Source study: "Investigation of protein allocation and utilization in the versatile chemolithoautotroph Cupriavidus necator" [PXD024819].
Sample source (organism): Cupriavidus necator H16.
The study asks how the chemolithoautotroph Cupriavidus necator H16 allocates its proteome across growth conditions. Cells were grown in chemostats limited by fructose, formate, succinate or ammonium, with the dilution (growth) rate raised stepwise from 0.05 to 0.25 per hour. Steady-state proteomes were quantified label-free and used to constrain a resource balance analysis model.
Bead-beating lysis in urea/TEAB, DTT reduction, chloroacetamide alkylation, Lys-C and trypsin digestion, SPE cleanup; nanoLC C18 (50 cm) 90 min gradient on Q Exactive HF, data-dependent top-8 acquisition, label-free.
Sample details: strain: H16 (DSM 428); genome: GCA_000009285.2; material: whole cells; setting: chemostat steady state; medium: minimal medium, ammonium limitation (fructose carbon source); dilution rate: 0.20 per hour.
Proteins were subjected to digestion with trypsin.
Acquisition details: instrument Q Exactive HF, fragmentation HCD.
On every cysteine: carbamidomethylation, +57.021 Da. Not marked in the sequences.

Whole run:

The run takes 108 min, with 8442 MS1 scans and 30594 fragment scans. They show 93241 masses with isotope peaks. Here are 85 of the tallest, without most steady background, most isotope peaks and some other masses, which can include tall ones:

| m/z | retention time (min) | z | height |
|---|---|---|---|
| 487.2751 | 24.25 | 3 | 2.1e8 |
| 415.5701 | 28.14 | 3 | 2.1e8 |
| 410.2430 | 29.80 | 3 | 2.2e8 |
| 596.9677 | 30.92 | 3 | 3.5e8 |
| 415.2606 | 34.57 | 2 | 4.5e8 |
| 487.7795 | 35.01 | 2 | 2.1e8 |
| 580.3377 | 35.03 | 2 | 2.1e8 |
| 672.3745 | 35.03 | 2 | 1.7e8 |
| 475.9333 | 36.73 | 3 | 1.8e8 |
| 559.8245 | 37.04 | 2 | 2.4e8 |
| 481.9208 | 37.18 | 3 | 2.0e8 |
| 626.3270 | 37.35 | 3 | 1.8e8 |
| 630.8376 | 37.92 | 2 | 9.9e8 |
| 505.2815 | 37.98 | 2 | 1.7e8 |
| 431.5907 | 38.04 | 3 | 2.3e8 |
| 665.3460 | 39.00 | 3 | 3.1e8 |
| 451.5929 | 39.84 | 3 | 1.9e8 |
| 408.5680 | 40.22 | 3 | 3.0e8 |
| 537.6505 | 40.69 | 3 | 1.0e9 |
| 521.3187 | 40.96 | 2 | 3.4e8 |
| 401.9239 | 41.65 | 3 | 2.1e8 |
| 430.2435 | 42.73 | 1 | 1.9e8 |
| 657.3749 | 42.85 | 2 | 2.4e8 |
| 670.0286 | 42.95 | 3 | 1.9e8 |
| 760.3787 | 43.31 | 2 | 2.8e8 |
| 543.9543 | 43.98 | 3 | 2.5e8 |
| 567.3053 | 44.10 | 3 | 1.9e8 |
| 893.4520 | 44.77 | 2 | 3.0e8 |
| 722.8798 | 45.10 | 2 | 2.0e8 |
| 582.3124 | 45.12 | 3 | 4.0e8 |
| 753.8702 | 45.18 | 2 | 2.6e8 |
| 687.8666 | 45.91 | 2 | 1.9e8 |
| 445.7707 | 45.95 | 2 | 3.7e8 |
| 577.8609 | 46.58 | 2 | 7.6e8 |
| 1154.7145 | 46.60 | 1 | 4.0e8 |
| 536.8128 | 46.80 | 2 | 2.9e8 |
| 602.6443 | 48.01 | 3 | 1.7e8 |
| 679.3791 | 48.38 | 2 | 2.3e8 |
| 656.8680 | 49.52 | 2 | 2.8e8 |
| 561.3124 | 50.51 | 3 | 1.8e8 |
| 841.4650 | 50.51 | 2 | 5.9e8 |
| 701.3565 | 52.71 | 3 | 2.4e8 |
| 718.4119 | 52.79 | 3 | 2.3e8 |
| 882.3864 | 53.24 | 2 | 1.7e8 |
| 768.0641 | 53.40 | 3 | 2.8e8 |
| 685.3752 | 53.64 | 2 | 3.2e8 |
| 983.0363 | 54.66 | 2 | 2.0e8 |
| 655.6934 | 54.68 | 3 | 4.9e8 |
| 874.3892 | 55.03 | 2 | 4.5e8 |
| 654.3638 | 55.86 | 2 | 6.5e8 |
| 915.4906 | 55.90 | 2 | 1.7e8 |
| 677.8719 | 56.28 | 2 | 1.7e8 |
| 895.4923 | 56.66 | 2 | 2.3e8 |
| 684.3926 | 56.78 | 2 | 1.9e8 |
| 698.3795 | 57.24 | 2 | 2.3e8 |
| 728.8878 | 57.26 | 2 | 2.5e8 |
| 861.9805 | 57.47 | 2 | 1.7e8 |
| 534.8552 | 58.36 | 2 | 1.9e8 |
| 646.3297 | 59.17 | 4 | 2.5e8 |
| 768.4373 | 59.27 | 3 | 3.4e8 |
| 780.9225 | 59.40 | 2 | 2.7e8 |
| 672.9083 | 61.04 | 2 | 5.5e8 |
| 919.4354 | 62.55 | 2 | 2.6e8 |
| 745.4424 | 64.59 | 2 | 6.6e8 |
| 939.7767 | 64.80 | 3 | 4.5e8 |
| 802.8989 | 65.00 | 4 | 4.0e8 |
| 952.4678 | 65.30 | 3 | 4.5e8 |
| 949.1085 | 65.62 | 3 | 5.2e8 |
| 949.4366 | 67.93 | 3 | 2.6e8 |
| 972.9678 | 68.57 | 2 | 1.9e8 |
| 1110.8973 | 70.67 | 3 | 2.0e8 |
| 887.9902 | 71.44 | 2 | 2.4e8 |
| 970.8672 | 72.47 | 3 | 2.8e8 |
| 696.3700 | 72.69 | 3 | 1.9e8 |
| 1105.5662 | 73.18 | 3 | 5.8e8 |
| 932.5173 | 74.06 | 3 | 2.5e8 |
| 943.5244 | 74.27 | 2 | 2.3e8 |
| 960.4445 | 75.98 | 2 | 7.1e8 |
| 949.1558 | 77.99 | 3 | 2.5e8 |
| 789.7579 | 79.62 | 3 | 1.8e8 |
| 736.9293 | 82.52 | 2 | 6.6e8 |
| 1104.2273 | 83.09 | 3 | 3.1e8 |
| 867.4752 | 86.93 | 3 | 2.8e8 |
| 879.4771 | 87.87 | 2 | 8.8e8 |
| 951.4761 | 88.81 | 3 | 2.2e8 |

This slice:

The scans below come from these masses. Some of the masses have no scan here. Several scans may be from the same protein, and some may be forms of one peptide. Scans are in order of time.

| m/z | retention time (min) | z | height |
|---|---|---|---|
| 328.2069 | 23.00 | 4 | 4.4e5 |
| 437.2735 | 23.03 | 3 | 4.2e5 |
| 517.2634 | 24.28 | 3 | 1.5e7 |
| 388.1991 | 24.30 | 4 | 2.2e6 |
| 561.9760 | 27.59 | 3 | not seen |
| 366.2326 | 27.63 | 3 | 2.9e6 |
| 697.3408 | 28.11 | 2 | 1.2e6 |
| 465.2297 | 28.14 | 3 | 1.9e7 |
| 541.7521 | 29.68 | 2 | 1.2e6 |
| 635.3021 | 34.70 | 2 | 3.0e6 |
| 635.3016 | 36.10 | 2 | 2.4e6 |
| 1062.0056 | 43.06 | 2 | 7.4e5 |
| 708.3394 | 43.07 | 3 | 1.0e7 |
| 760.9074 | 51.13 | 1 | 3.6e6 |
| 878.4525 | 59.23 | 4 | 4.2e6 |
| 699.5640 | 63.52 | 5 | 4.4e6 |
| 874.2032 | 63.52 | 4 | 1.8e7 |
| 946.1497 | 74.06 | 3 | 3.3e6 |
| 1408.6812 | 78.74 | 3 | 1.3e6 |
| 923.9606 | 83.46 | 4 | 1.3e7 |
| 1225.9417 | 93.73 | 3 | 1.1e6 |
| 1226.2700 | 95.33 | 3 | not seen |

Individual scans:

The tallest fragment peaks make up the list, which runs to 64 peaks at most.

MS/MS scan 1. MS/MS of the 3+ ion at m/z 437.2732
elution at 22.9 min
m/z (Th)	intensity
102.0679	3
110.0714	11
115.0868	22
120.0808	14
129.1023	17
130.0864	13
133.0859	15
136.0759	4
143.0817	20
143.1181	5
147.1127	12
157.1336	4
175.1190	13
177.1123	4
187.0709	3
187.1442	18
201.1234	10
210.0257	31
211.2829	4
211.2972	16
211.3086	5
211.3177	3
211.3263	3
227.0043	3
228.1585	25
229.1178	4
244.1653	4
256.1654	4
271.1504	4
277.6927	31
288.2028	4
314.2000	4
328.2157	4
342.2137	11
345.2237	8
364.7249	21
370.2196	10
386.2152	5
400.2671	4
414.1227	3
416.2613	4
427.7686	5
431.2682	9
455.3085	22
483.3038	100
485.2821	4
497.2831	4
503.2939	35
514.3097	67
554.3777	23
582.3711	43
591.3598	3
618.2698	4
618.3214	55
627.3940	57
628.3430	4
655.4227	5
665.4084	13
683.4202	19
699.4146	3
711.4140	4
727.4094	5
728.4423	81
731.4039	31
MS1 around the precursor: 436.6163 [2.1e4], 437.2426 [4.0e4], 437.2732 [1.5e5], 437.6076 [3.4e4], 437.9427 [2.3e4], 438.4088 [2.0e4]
Assignments: 129.1023 is y1-H2O, 130.0864 is y1-NH3, 147.1127 is y1, 201.1234 is internal VT, 244.1653 is y2, 271.1504 is internal NR, 314.2000 is y5^2+, 342.2137 is b7^2+, 364.7249 is y6^2+, 370.2196 is b4, 400.2671 is y3, 431.2682 is p-H2O^3+, 455.3085 is a5, 483.3038 is b5, 485.2821 is internal TLNR, 497.2831 is y4-NH3, 514.3097 is y4, 554.3777 is a6, 582.3711 is b6, 627.3940 is y5, 655.4227 is a7, 665.4084 is b7-H2O, 683.4202 is b7, 711.4140 is y6-NH3, 728.4423 is y6
Interpretation: GRVGLVTLNRPK
How sure: 99%
Runners-up: n/a
From: enoyl-CoA hydratase (H16_A3307, Q0K6J5)

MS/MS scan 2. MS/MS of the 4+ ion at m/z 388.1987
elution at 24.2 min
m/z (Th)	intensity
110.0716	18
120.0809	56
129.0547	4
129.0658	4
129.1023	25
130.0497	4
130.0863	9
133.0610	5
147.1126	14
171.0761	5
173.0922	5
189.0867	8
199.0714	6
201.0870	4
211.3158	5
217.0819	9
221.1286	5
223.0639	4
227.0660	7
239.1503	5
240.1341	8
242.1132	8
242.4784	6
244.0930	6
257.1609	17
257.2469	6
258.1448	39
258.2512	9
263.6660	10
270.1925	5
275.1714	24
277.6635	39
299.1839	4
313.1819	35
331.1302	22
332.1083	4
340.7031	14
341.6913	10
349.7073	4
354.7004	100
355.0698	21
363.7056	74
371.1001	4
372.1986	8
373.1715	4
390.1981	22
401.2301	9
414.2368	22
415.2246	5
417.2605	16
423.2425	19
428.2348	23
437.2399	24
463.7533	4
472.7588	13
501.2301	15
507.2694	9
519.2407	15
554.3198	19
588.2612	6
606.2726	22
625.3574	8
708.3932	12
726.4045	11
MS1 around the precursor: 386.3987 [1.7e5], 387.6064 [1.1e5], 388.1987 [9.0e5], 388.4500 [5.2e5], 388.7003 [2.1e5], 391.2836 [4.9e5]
Assignments: 110.0716 is immonium H, 120.0809 is immonium F, 129.1023 is y1-H2O, 130.0863 is y1-NH3, 147.1126 is y1, 173.0922 is internal AT, 189.0867 is internal SE-CO, 199.0714 is internal SE-H2O, 217.0819 is internal SE, 244.0930 is internal DQ, 257.1609 is y2-H2O, 258.1448 is y2-NH3, 270.1925 is b2, 275.1714 is y2, 277.6635 is b4^2+, 313.1819 is b5^2+, 332.1083 is internal SED, 354.7004 is b6-H2O^2+, 363.7056 is b6^2+, 373.1715 is y3-NH3, 390.1981 is y3, 417.2605 is b3, 428.2348 is b7-H2O^2+, 437.2399 is b7^2+, 463.7533 is b8-H2O^2+, 472.7588 is b8^2+, 501.2301 is y4-H2O, 507.2694 is b9-H2O^2+, 519.2407 is y4, 554.3198 is b4, 588.2612 is y5-H2O, 606.2726 is y5, 625.3574 is b5, 708.3932 is b6-H2O, 726.4045 is b6
Interpretation: RLFHATFASEDQK
How sure: 99%
Runners-up: n/a
From: enoyl-CoA hydratase (H16_A3307, Q0K6J5)

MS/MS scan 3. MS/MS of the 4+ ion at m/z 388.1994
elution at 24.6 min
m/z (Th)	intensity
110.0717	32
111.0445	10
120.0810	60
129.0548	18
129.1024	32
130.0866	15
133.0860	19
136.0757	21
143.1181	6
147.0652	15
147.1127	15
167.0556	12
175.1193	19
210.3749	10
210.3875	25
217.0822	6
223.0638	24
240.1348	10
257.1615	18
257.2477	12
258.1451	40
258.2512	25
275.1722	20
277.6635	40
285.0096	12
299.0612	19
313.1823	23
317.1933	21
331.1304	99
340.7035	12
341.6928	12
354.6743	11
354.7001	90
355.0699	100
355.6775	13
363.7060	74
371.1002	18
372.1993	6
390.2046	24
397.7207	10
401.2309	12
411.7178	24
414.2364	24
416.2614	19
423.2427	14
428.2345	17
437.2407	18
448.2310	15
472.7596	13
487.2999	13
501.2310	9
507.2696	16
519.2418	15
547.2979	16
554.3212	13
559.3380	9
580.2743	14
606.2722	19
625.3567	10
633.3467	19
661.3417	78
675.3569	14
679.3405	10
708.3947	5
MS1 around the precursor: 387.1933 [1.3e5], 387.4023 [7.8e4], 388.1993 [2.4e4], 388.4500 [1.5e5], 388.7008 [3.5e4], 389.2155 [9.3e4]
The same precursor as scan 2 and at about the same time. Recurring here: that scan's b5^2+, b6^2+, b7^2+, b8^2+, y1, y2, y4 and y5.
Assignments: 110.0717 is immonium H, 120.0810 is immonium F, 129.1024 is y1-H2O, 130.0866 is y1-NH3, 147.1127 is y1, 257.1615 is y2-H2O, 258.1451 is y2-NH3, 275.1722 is y2, 277.6635 is b4^2+, 313.1823 is b5^2+, 354.7001 is b6-H2O^2+, 363.7060 is b6^2+, 428.2345 is b7-H2O^2+, 437.2407 is b7^2+, 472.7596 is b8^2+, 501.2310 is y4-H2O, 507.2696 is b9-H2O^2+, 519.2418 is y4, 554.3212 is b4, 606.2722 is y5, 625.3567 is b5, 708.3947 is b6-H2O
Interpretation: RLFHATFASEDQK
How sure: 99%
Runners-up: n/a
From: enoyl-CoA hydratase (H16_A3307, Q0K6J5)

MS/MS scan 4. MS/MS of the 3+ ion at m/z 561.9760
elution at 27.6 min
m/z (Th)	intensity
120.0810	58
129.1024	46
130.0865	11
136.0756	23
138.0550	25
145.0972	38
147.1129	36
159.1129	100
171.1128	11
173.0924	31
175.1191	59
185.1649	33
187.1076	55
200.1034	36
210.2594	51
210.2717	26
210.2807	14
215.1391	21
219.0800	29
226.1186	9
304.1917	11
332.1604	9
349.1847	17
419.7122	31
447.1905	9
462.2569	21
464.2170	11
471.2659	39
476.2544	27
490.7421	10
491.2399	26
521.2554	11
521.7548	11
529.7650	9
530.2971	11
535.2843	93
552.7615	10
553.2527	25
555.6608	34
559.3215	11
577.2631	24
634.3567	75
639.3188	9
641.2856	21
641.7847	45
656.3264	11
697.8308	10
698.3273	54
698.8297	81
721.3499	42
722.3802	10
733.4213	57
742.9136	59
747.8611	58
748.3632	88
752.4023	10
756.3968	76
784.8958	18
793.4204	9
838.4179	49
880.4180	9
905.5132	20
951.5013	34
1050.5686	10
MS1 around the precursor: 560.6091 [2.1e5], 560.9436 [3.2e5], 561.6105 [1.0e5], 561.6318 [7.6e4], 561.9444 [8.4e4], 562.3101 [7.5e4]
Assignments: 175.1191 is y1, 200.1034 is b2, 332.1604 is y3-NH3, 349.1847 is y3, 419.7122 is b7^2+, 476.2544 is b8^2+, 535.2843 is y5, 634.3567 is y6, 733.4213 is y7, 742.9136 is y13^2+, 838.4179 is b7, 951.5013 is b8, 1050.5686 is b9
Interpretation: AQQRPQEIVVSVSSR
How sure: 99%
Runners-up: n/a
From: Biopolymer transport protein (tolR, Q0KE16)

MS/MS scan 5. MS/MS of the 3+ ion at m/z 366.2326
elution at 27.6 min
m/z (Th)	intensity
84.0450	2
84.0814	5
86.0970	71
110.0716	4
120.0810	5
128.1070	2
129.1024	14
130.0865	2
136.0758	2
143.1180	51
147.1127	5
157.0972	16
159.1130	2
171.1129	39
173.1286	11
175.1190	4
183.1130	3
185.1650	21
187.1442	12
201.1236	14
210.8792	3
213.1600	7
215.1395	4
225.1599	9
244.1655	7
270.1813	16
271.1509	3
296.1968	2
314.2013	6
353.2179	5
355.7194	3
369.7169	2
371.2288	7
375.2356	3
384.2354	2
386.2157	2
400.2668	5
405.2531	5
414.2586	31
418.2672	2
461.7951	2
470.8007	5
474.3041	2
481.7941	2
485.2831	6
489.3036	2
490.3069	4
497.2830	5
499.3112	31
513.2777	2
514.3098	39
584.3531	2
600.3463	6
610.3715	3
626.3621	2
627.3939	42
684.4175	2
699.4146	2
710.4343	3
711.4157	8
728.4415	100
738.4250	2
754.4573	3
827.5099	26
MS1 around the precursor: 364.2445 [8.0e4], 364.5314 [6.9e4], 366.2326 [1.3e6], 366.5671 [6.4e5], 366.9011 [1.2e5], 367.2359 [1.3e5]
Against scan 1, this peptide measures about 213.12 Da lighter. Recurring here: that scan's y1, y2, y3, y4, y5, y5^2+ and y6. Moved by the same mass: scan 1's b4 to 157.0972 (b2 here), b5 to 270.1813 (b3 here).
Assignments: 84.0814 is immonium K-NH3, 86.0970 is immonium L/I, 129.1024 is a2, 130.0865 is y1-NH3, 143.1180 is internal GL-CO, 147.1127 is y1, 157.0972 is b2, 171.1129 is internal GL, 173.1286 is internal VT-CO, 183.1130 is internal VT-H2O, 185.1650 is internal LV-CO, 187.1442 is internal TL-CO, 201.1236 is internal VT, 213.1600 is internal LV, 215.1395 is internal TL, 244.1655 is y2, 270.1813 is b3, 271.1509 is internal NR, 314.2013 is y5^2+, 355.7194 is y6-H2O^2+, 371.2288 is internal GLVT, 384.2354 is internal LNR, 400.2668 is y3, 405.2531 is y7-H2O^2+, 414.2586 is y7^2+, 461.7951 is y8-H2O^2+, 470.8007 is y8^2+, 485.2831 is internal TLNR, 490.3069 is y9-H2O^2+, 497.2830 is y4-NH3, 499.3112 is y9^2+, 514.3098 is y4, 610.3715 is y5-NH3, 627.3939 is y5, 710.4343 is y6-H2O, 711.4157 is y6-NH3, 728.4415 is y6, 827.5099 is y7
Interpretation: VGLVTLNRPK
How sure: 99%
Runners-up: n/a
From: enoyl-CoA hydratase (H16_A3307, Q0K6J5)

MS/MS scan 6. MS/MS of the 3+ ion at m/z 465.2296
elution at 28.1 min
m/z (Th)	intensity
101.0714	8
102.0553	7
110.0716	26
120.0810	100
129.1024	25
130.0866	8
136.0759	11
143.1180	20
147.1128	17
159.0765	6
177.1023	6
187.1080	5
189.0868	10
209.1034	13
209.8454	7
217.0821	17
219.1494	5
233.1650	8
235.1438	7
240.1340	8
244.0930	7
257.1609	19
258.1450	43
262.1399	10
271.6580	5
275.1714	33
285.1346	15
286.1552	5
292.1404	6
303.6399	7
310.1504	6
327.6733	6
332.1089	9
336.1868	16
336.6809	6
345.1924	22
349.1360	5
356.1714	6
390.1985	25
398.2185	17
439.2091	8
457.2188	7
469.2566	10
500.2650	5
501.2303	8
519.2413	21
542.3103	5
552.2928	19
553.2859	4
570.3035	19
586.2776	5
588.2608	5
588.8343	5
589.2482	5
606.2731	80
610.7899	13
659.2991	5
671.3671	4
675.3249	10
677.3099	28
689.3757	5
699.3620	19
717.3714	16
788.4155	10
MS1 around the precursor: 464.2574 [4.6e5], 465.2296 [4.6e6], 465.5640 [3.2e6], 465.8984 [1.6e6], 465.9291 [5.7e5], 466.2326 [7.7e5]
Compared with scan 2, the neutral mass is about 156.10 Da lighter. Shared peaks include scan 2's y1, y2, y3, y4 and y5. Shifted by that mass: scan 2's b4 to 398.2185 (b3 here), b5 to 469.2566 (b4 here), b6 to 570.3035 (b5 here).
Assignments: 101.0714 is immonium Q, 102.0553 is immonium E, 110.0716 is immonium H, 120.0810 is immonium F, 129.1024 is y1-H2O, 130.0866 is y1-NH3, 147.1128 is y1, 159.0765 is internal AS, 189.0868 is internal SE-CO, 209.1034 is internal HA, 217.0821 is internal SE, 233.1650 is a2, 244.0930 is internal DQ, 257.1609 is y2-H2O, 258.1450 is y2-NH3, 275.1714 is y2, 285.1346 is internal FH, 292.1404 is internal HAT-H2O, 303.6399 is y5^2+, 310.1504 is internal HAT, 332.1089 is internal SED, 356.1714 is internal FHA, 390.1985 is y3, 398.2185 is b3, 457.2188 is internal FHAT, 469.2566 is b4, 501.2303 is y4-H2O, 519.2413 is y4, 542.3103 is a5, 552.2928 is b5-H2O, 570.3035 is b5, 588.2608 is y5-H2O, 589.2482 is y5-NH3, 606.2731 is y5, 659.2991 is y6-H2O, 677.3099 is y6, 689.3757 is a6, 699.3620 is b6-H2O, 717.3714 is b6, 788.4155 is b7
Interpretation: LFHATFASEDQK
How sure: 99%
Runners-up: n/a
From: enoyl-CoA hydratase (H16_A3307, Q0K6J5)

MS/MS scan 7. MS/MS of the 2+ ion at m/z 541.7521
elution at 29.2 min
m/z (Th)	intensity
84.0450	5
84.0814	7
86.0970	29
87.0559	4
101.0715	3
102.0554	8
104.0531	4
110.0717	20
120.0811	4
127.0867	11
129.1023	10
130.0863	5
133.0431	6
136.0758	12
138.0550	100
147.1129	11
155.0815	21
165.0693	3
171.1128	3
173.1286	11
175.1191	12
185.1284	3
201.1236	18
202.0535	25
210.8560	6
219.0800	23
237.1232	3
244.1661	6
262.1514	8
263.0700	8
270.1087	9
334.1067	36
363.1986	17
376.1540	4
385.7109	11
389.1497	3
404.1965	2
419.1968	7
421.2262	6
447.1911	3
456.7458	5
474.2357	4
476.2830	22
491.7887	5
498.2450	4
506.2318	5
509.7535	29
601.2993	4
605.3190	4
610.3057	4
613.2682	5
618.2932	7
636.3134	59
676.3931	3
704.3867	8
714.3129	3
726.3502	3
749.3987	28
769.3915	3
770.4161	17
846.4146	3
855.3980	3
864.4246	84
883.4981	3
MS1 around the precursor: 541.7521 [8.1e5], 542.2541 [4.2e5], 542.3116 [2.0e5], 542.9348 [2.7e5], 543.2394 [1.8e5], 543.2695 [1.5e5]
Assignments: 86.0970 is immonium L/I, 104.0531 is immonium M, 133.0431 is immonium C(cam), 155.0815 is b2-CH4SO, 175.1191 is y1, 219.0800 is b2, 262.1514 is y2, 263.0700 is internal M[+15.9949]D, 270.1087 is b3-CH4SO, 334.1067 is b3, 363.1986 is y3, 376.1540 is internal M[+15.9949]DL, 389.1497 is internal DLC, 419.1968 is a4, 447.1911 is b4, 474.2357 is y8-CH4SO^2+, 476.2830 is y4, 506.2318 is y8^2+, 509.7535 is p-CH4SO^2+, 636.3134 is y5, 749.3987 is y6, 846.4146 is y7-H2O, 864.4246 is y7
Interpretation: AM[+15.9949]DLCLTSR
How sure: 99%
Runners-up: n/a
From: enoyl-CoA hydratase (H16_A3307, Q0K6J5)

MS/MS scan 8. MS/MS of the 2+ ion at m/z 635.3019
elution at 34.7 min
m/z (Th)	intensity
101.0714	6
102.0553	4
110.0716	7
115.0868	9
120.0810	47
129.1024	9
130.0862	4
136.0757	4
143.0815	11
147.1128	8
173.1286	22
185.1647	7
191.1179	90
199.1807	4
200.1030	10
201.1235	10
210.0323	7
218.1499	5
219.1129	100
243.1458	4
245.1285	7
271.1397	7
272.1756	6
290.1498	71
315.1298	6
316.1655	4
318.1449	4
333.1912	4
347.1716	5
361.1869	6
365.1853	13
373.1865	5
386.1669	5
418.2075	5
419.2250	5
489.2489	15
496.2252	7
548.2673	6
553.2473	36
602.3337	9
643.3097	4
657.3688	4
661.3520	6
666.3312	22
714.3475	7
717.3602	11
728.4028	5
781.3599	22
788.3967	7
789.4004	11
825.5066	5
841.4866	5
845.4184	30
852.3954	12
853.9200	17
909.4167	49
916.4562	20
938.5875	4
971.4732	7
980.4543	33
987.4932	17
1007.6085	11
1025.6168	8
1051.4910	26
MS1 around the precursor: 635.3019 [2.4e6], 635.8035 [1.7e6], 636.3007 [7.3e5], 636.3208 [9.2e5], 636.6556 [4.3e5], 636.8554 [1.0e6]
Assignments: 115.0868 is internal AA-CO, 120.0810 is immonium F, 129.1024 is y1-H2O, 130.0862 is y1-NH3, 143.0815 is internal AA, 147.1128 is y1, 191.1179 is a2, 200.1030 is internal AAG, 201.1235 is y2-NH3, 218.1499 is y2, 219.1129 is b2, 271.1397 is internal AAGA, 290.1498 is b3, 315.1298 is internal AGAD, 333.1912 is a4, 347.1716 is internal FAAG, 361.1869 is b4, 365.1853 is y3, 418.2075 is b5, 489.2489 is b6, 496.2252 is y4, 553.2473 is y5, 602.3337 is y6-CH4SO, 666.3312 is y6, 717.3602 is b8, 781.3599 is y7, 788.3967 is y8-CH4SO, 845.4184 is y9-CH4SO, 852.3954 is y8, 909.4167 is y9, 916.4562 is y10-CH4SO, 980.4543 is y10, 987.4932 is y11-CH4SO, 1051.4910 is y11
Interpretation: AFAAGADIGMM[+15.9949]AK
How sure: 95%
Runners-up: n/a
From: enoyl-CoA hydratase (H16_A3307, Q0K6J5)

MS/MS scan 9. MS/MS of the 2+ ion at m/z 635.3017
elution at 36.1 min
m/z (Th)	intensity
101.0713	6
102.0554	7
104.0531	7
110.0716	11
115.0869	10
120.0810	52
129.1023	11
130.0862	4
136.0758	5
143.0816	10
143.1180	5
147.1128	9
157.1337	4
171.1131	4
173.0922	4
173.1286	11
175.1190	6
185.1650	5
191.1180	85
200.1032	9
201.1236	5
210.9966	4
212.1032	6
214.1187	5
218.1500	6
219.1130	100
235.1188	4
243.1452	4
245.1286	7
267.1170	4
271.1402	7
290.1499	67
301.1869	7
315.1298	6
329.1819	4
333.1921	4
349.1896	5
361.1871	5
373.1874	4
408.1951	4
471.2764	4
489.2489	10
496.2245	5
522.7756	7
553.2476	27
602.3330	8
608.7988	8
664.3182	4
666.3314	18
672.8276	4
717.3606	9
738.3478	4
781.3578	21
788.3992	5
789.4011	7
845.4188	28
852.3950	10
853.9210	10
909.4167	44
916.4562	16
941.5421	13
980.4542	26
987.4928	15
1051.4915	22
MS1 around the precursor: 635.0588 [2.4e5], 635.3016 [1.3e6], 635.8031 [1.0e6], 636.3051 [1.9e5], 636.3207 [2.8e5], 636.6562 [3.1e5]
The same precursor as scan 8. A modification may sit on another residue here, which would move the fragments between the two sites. Shared peaks include that scan's y4, y5, y6, y7, y8, y9, y10 and y11.
Assignments: 104.0531 is immonium M, 115.0869 is internal AA-CO, 120.0810 is immonium F, 129.1023 is y1-H2O, 130.0862 is y1-NH3, 143.0816 is internal AA, 143.1180 is internal IG-CO, 147.1128 is y1, 171.1131 is internal IG, 191.1180 is a2, 200.1032 is internal AAG, 201.1236 is y2-NH3, 218.1500 is y2, 219.1130 is b2, 271.1402 is internal AAGA, 290.1499 is b3, 315.1298 is internal AGAD, 333.1921 is a4, 349.1896 is y3, 361.1871 is b4, 489.2489 is b6, 496.2245 is y4, 553.2476 is y5, 602.3330 is y6-CH4SO, 666.3314 is y6, 717.3606 is b8, 781.3578 is y7, 788.3992 is y8-CH4SO, 845.4188 is y9-CH4SO, 852.3950 is y8, 909.4167 is y9, 916.4562 is y10-CH4SO, 980.4542 is y10, 987.4928 is y11-CH4SO, 1051.4915 is y11
Interpretation: AFAAGADIGM[+15.9949]MAK
How sure: 95%
Runners-up: n/a
From: enoyl-CoA hydratase (H16_A3307, Q0K6J5)

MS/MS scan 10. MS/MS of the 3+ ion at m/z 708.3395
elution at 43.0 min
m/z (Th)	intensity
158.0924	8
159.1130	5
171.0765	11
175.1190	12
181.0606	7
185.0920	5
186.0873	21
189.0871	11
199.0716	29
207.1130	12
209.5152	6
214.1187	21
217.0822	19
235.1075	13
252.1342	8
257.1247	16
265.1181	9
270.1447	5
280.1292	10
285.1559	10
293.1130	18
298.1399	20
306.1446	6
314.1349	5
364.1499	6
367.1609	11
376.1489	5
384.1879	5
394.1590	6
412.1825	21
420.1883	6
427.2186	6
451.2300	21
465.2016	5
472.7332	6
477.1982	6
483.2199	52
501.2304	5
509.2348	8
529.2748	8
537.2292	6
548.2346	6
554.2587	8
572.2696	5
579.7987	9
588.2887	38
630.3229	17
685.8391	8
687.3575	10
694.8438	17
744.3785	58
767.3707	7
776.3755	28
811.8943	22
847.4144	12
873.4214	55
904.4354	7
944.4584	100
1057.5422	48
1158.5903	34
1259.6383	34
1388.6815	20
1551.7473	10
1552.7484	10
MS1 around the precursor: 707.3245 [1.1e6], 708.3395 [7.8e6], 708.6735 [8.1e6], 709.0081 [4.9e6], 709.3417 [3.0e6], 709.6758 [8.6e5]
Assignments: 158.0924 is y1-NH3, 175.1190 is y1, 186.0873 is internal NA, 189.0871 is a2, 199.0716 is b2-H2O, 207.1130 is internal AY-CO, 214.1187 is internal VN, 217.0822 is b2, 235.1075 is internal AY, 257.1247 is internal NAA, 265.1181 is internal YE-CO, 285.1559 is internal VNA, 293.1130 is internal YE, 298.1399 is b3-H2O, 306.1446 is internal AAY, 364.1499 is internal AYE, 376.1489 is internal YET-H2O, 394.1590 is internal YET, 412.1825 is b4-H2O, 420.1883 is internal NAAY, 451.2300 is y3, 465.2016 is internal AYET, 472.7332 is y8^2+, 483.2199 is b5-H2O, 501.2304 is b5, 529.2748 is y9^2+, 554.2587 is b6-H2O, 572.2696 is b6, 579.7987 is y10^2+, 588.2887 is y4, 630.3229 is y11^2+, 685.8391 is y12-H2O^2+, 687.3575 is y5, 694.8438 is y12^2+, 744.3785 is y6, 767.3707 is y13-H2O^2+, 776.3755 is y13^2+, 811.8943 is y14^2+, 847.4144 is y15^2+, 873.4214 is y7, 904.4354 is y16^2+, 944.4584 is y8, 1057.5422 is y9, 1158.5903 is y10, 1259.6383 is y11, 1388.6815 is y12, 1551.7473 is y13, 1552.7484 is y13 iso1
Interpretation: ESVNAAYETTLAEGVHFER
How sure: 99%
Runners-up: n/a
From: enoyl-CoA hydratase (H16_A3307, Q0K6J5)

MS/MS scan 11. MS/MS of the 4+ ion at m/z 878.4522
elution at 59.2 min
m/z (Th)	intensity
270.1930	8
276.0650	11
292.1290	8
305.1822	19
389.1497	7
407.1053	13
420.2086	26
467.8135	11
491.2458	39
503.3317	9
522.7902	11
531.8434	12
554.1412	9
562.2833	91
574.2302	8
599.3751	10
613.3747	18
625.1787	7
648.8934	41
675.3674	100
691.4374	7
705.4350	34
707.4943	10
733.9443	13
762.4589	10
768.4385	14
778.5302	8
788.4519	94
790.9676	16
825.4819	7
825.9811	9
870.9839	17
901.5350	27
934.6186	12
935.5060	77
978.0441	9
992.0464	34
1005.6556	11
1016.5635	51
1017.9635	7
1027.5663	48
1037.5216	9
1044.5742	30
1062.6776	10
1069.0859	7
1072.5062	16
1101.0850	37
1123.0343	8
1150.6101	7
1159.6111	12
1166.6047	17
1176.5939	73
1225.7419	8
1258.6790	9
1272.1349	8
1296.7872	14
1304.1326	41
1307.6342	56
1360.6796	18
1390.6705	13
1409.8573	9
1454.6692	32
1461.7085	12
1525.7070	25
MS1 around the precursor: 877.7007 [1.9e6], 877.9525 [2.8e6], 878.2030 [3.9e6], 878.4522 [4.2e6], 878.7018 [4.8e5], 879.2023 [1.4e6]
Assignments: 270.1930 is b2, 276.0650 is internal CD, 292.1290 is internal AGY, 305.1822 is y3, 389.1497 is internal CDI, 407.1053 is internal MCD, 420.2086 is y4, 467.8135 is b9^2+, 491.2458 is y5, 503.3317 is b10^2+, 531.8434 is b11^2+, 554.1412 is internal M[+15.9949]MCD, 562.2833 is y6, 613.3747 is b12^2+, 648.8934 is b13^2+, 675.3674 is y7, 705.4350 is b14^2+, 707.4943 is b6, 733.9443 is b15^2+, 762.4589 is b16^2+, 778.5302 is b7, 788.4519 is y8, 790.9676 is b17^2+, 870.9839 is b18^2+, 901.5350 is y9, 934.6186 is b9, 935.5060 is b19^2+, 992.0464 is b20^2+, 1005.6556 is b10, 1016.5635 is y10, 1027.5663 is b21^2+, 1062.6776 is b11, 1101.0850 is b22^2+, 1166.6047 is b23^2+, 1176.5939 is y11, 1225.7419 is b12, 1296.7872 is b13, 1304.1326 is b25^2+, 1307.6342 is y12, 1360.6796 is b26^2+, 1390.6705 is y13-CH4SO, 1409.8573 is b14, 1454.6692 is y13, 1461.7085 is y14-CH4SO, 1525.7070 is y14
Interpretation: IRKPVIAGVAGYALGGGCELAM[+15.9949]MCDIIIAADSAK via the M+3 peak
How sure: 99%
Runners-up: n/a
From: enoyl-CoA hydratase (H16_A3307, Q0K6J5)

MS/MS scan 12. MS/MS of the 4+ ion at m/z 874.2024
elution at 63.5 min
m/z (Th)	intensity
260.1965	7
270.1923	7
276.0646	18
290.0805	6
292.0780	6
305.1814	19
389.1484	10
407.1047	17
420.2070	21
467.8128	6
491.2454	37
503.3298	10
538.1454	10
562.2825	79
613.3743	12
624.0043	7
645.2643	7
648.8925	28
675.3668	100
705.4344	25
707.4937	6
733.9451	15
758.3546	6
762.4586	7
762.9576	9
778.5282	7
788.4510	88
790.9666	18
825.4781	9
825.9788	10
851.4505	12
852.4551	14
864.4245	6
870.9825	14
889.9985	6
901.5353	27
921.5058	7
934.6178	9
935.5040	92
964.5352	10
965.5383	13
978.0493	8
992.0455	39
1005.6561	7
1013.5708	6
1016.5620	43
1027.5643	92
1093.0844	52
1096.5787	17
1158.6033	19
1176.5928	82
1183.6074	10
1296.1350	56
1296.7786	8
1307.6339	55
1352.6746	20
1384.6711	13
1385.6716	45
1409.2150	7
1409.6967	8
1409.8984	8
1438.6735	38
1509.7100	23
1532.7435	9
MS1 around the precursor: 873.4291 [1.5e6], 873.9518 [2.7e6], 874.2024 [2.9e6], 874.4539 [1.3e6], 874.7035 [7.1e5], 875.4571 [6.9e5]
Assignments: 270.1923 is b2, 276.0646 is internal CD, 290.0805 is internal CE, 292.0780 is internal MC, 305.1814 is y3, 389.1484 is internal CDI, 407.1047 is internal MCD, 420.2070 is y4, 467.8128 is b9^2+, 491.2454 is y5, 503.3298 is b10^2+, 538.1454 is internal MMCD, 562.2825 is y6, 613.3743 is b12^2+, 624.0043 is b19^3+, 648.8925 is b13^2+, 675.3668 is y7, 705.4344 is b14^2+, 707.4937 is b6, 733.9451 is b15^2+, 762.4586 is b16^2+, 762.9576 is b16^2+ iso1, 778.5282 is b7, 788.4510 is y8, 790.9666 is b17^2+, 864.4245 is b25^3+, 870.9825 is b18^2+, 901.5353 is y9, 934.6178 is b9, 935.5040 is b19^2+, 992.0455 is b20^2+, 1005.6561 is b10, 1016.5620 is y10, 1027.5643 is b21^2+, 1093.0844 is b22^2+, 1158.6033 is b23^2+, 1176.5928 is y11, 1296.1350 is b25^2+, 1296.7786 is b13, 1307.6339 is y12, 1352.6746 is b26^2+, 1409.2150 is b27^2+, 1438.6735 is y13, 1509.7100 is y14
Interpretation: IRKPVIAGVAGYALGGGCELAMMCDIIIAADSAK via the M+2 peak
How sure: 99%
Runners-up: n/a
From: enoyl-CoA hydratase (H16_A3307, Q0K6J5)

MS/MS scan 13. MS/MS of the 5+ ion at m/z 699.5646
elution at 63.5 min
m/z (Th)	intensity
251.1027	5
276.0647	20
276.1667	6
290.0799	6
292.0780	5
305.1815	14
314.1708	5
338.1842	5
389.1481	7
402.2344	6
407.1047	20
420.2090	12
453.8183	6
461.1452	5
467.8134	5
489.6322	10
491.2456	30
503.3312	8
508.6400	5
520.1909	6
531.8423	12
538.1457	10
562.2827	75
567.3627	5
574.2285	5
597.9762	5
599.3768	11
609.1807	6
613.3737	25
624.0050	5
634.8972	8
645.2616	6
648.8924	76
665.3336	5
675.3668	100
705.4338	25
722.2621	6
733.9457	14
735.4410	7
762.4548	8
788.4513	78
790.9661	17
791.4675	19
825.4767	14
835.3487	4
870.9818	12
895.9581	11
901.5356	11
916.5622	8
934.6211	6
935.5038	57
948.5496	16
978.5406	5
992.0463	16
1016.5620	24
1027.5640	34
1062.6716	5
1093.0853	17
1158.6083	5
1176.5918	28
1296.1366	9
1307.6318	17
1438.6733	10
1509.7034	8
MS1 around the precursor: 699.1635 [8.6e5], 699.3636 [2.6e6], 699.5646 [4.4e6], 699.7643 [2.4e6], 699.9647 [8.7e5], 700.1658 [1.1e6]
Assignments: 276.0647 is internal CD, 290.0799 is internal CE, 292.0780 is internal MC, 305.1815 is y3, 314.1708 is internal ELA, 338.1842 is y7^2+, 389.1481 is internal CDI, 407.1047 is internal MCD, 420.2090 is y4, 467.8134 is b9^2+, 489.6322 is b15^3+, 491.2456 is y5, 503.3312 is b10^2+, 508.6400 is b16^3+, 520.1909 is internal MCDI, 531.8423 is b11^2+, 538.1457 is internal MMCD, 562.2827 is y6, 613.3737 is b12^2+, 624.0050 is b19^3+, 648.8924 is b13^2+, 675.3668 is y7, 705.4338 is b14^2+, 733.9457 is b15^2+, 762.4548 is b16^2+, 788.4513 is y8, 790.9661 is b17^2+, 791.4675 is b17^2+ iso1, 870.9818 is b18^2+, 901.5356 is y9, 934.6211 is b9, 935.5038 is b19^2+, 992.0463 is b20^2+, 1016.5620 is y10, 1027.5640 is b21^2+, 1062.6716 is b11, 1093.0853 is b22^2+, 1158.6083 is b23^2+, 1176.5918 is y11, 1296.1366 is b25^2+, 1307.6318 is y12, 1438.6733 is y13, 1509.7034 is y14
Interpretation: IRKPVIAGVAGYALGGGCELAMMCDIIIAADSAK via the M+2 peak
How sure: 99%
Runners-up: n/a
From: enoyl-CoA hydratase (H16_A3307, Q0K6J5)

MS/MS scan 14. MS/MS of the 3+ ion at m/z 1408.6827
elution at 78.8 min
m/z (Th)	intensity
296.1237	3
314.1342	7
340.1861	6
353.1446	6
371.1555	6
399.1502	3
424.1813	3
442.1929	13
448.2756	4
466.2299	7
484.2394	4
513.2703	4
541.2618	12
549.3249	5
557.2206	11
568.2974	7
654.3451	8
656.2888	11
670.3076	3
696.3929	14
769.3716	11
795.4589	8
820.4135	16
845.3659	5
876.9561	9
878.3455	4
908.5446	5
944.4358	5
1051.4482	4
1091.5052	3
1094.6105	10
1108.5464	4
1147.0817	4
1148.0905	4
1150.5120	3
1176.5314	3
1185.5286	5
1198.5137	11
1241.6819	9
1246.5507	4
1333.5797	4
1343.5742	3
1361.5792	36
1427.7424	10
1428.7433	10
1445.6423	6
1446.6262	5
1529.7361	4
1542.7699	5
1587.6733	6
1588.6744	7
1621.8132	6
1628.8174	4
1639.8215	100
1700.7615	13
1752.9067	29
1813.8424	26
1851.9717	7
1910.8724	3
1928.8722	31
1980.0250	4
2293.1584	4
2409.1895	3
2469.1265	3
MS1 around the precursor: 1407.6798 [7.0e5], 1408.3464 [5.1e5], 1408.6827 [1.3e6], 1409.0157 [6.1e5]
Assignments: 296.1237 is internal PDT-H2O, 314.1342 is internal PDT, 340.1861 is y6-NH3^2+, 353.1446 is b4-H2O, 371.1555 is b4, 399.1502 is internal PDGE, 442.1929 is internal PDTGA, 448.2756 is y4, 466.2299 is b5-H2O, 484.2394 is b5, 541.2618 is internal PDTGAV, 549.3249 is y5, 568.2974 is internal PEIID, 696.3929 is y6, 795.4589 is y7, 820.4135 is y15^2+, 876.9561 is y16^2+, 908.5446 is y8, 1051.4482 is b9, 1094.6105 is y10, 1147.0817 is y22^2+, 1176.5314 is b21-H2O^2+, 1185.5286 is b21^2+, 1198.5137 is b10, 1241.6819 is y11, 1333.5797 is a11, 1343.5742 is b11-H2O, 1361.5792 is b11, 1427.7424 is y13, 1428.7433 is y13 iso1, 1542.7699 is y14, 1587.6733 is b13, 1588.6744 is b13 iso1, 1621.8132 is y15-H2O, 1639.8215 is y15, 1700.7615 is b14, 1752.9067 is y16, 1813.8424 is b15, 1851.9717 is y17, 1910.8724 is b16-H2O, 1928.8722 is b16, 1980.0250 is y19, 2293.1584 is y22, 2469.1265 is b22
Interpretation: DGPTIWEDHFYPEIIDPDTGAVLPDGEFGELVFTSLTK via the M+3 peak
How sure: 99%
Runners-up: n/a
From: Phenylacetate-coenzyme A ligase (paaL1, Q0K6I9)

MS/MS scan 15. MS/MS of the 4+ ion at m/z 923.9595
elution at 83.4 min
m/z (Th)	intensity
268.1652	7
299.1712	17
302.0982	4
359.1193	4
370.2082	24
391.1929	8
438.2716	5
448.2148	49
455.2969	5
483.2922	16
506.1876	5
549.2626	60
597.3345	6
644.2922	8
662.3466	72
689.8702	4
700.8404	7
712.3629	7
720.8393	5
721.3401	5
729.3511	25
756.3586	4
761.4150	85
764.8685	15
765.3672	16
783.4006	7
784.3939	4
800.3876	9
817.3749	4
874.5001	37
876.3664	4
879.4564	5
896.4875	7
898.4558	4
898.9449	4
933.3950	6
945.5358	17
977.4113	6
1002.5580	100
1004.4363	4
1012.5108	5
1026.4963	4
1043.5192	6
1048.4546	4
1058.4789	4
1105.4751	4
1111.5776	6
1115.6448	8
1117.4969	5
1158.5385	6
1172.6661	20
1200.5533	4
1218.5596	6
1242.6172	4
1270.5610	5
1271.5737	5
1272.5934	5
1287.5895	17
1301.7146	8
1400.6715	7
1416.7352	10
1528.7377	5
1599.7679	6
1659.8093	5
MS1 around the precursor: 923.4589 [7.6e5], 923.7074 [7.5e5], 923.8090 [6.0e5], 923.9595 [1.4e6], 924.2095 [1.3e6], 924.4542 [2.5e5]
Assignments: 299.1712 is b3, 302.0982 is internal DEG, 359.1193 is internal DQD, 370.2082 is b4, 391.1929 is y3, 448.2148 is y4, 455.2969 is a5, 483.2922 is b5, 506.1876 is internal FDQD, 549.2626 is y5, 597.3345 is b6, 662.3466 is y6, 712.3629 is b7, 761.4150 is y7, 783.4006 is b8, 874.5001 is y8, 879.4564 is b9-NH3, 896.4875 is b9, 945.5358 is y9, 1002.5580 is y10, 1026.4963 is b10-NH3, 1043.5192 is b10, 1115.6448 is y11, 1158.5385 is b11, 1172.6661 is y12, 1270.5610 is b12-NH3, 1271.5737 is b12-NH3 iso1, 1287.5895 is b12, 1301.7146 is y13, 1400.6715 is b13, 1416.7352 is y14, 1528.7377 is b15, 1599.7679 is b16, 1659.8093 is y16
Interpretation: ALNALNDALM[+15.9949]DELGAALTAFDQDEGIGAIVITGSER via the M+2 peak
How sure: 98%
Runners-up: n/a
From: enoyl-CoA hydratase (H16_A3307, Q0K6J5)

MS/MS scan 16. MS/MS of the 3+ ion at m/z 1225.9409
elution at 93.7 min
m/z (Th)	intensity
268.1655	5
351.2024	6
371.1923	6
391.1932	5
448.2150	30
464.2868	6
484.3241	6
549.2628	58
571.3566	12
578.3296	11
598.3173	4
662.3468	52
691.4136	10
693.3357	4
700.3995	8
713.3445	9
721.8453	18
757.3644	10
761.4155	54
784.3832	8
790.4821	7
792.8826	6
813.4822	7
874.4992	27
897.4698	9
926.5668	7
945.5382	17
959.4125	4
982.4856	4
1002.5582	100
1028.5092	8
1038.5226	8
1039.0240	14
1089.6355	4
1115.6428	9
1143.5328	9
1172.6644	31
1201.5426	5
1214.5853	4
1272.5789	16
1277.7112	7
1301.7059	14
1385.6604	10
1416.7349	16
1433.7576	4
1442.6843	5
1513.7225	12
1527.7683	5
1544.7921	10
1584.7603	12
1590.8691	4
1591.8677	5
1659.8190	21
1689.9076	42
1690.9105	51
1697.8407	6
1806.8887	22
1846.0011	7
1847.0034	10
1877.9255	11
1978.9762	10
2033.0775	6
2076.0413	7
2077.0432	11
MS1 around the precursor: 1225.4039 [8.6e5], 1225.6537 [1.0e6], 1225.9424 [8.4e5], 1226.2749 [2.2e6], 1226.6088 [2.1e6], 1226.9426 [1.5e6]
Assignments: 371.1923 is b4, 391.1932 is y3, 448.2150 is y4, 549.2628 is y5, 598.3173 is b6, 662.3468 is y6, 713.3445 is b7, 761.4155 is y7, 784.3832 is b8, 874.4992 is y8, 897.4698 is b9, 945.5382 is y9, 1002.5582 is y10, 1028.5092 is b10, 1115.6428 is y11, 1143.5328 is b11, 1172.6644 is y12, 1272.5789 is b12, 1301.7059 is y13, 1385.6604 is b13, 1416.7349 is y14, 1442.6843 is b14, 1513.7225 is b15, 1527.7683 is y15-NH3, 1544.7921 is y15, 1584.7603 is b16, 1659.8190 is y16, 1697.8407 is b17, 1806.8887 is y17, 1877.9255 is y18, 1978.9762 is y19
Interpretation: ALN[+0.9840]ALNDALMDELGAALTAFDQDEGIGAIVITGSER
How sure: 90%
Runners-up: n/a
From: enoyl-CoA hydratase (H16_A3307, Q0K6J5)

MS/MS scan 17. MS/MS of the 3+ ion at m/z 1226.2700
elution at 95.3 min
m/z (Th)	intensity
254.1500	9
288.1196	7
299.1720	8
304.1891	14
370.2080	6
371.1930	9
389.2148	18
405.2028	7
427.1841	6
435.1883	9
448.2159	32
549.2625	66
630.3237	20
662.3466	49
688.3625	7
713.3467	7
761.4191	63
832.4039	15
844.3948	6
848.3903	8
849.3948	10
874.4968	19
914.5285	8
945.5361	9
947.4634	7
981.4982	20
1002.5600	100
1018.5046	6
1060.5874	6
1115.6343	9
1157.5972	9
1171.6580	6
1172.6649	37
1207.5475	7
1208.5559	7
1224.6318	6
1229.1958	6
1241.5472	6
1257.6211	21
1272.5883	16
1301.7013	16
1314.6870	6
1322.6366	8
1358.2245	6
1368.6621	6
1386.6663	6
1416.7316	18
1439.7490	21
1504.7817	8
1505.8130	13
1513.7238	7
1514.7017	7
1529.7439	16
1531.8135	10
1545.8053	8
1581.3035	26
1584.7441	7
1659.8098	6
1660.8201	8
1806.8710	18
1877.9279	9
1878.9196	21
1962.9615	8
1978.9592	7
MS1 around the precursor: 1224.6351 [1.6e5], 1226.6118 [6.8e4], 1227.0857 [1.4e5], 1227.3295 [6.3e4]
Assignments: 299.1720 is b3, 370.2080 is b4, 371.1930 is internal ELGA, 435.1883 is internal TAFD, 448.2159 is y4, 549.2625 is y5, 662.3466 is y6, 713.3467 is b7, 761.4191 is y7, 874.4968 is y8, 945.5361 is y9, 1002.5600 is y10, 1115.6343 is y11, 1172.6649 is y12, 1272.5883 is b12, 1301.7013 is y13, 1416.7316 is y14, 1513.7238 is b15, 1584.7441 is b16, 1659.8098 is y16, 1660.8201 is y16 iso1, 1806.8710 is y17, 1877.9279 is y18, 1878.9196 is y18 iso1, 1978.9592 is y19
Interpretation: ALNALN[+0.9840]DALMDELGAALTAFDQDEGIGAIVITGSER via the M+1 peak
How sure: 85%
Runners-up: n/a
From: enoyl-CoA hydratase (H16_A3307, Q0K6J5)

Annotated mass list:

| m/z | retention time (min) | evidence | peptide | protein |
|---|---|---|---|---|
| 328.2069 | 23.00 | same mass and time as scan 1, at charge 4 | GRVGLVTLNRPK | enoyl-CoA hydratase (Q0K6J5) |
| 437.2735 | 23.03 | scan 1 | GRVGLVTLNRPK | enoyl-CoA hydratase (Q0K6J5) |
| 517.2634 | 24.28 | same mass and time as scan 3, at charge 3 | RLFHATFASEDQK | enoyl-CoA hydratase (Q0K6J5) |
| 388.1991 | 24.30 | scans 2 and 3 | RLFHATFASEDQK | enoyl-CoA hydratase (Q0K6J5) |
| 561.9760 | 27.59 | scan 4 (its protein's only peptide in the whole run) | AQQRPQEIVVSVSSR | tolR (rests on one peptide) |
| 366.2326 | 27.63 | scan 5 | VGLVTLNRPK | enoyl-CoA hydratase (Q0K6J5) |
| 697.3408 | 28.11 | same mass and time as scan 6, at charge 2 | LFHATFASEDQK | enoyl-CoA hydratase (Q0K6J5) |
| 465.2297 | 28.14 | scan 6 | LFHATFASEDQK | enoyl-CoA hydratase (Q0K6J5) |
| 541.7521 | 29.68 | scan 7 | AM[+15.9949]DLCLTSR | enoyl-CoA hydratase (Q0K6J5) |
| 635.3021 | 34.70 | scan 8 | AFAAGADIGMM[+15.9949]AK | enoyl-CoA hydratase (Q0K6J5) |
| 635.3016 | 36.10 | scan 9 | AFAAGADIGM[+15.9949]MAK | enoyl-CoA hydratase (Q0K6J5) |
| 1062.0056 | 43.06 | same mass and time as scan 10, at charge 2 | ESVNAAYETTLAEGVHFER | enoyl-CoA hydratase (Q0K6J5) |
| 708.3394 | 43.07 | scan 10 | ESVNAAYETTLAEGVHFER | enoyl-CoA hydratase (Q0K6J5) |
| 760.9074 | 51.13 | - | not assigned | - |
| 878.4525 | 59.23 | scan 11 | IRKPVIAGVAGYALGGGCELAM[+15.9949]MCDIIIAADSAK via the M+3 peak | enoyl-CoA hydratase (Q0K6J5) |
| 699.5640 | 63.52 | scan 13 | IRKPVIAGVAGYALGGGCELAMMCDIIIAADSAK via the M+2 peak | enoyl-CoA hydratase (Q0K6J5) |
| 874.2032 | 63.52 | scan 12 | IRKPVIAGVAGYALGGGCELAMMCDIIIAADSAK via the M+2 peak | enoyl-CoA hydratase (Q0K6J5) |
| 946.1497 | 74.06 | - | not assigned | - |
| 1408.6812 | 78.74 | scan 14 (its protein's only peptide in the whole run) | DGPTIWEDHFYPEIIDPDTGAVLPDGEFGELVFTSLTK via the M+3 peak | paaL1 (rests on one peptide) |
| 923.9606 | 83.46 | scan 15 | ALNALNDALM[+15.9949]DELGAALTAFDQDEGIGAIVITGSER via the M+2 peak | enoyl-CoA hydratase (Q0K6J5) |
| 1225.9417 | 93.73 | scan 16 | ALN[+0.9840]ALNDALMDELGAALTAFDQDEGIGAIVITGSER | enoyl-CoA hydratase (Q0K6J5) |
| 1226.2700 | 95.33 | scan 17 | ALNALN[+0.9840]DALMDELGAALTAFDQDEGIGAIVITGSER via the M+1 peak | enoyl-CoA hydratase (Q0K6J5) |

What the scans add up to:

- Scans 1, 2, 3, 5, 6, 7, 8, 9, 10, 11, 12, 13, 15, 16 and 17: 9 peptides of enoyl-CoA hydratase (H16_A3307, Q0K6J5). These scans cover residues 12-72, 94-127, 156-164 and 210-241 of its 258 residues.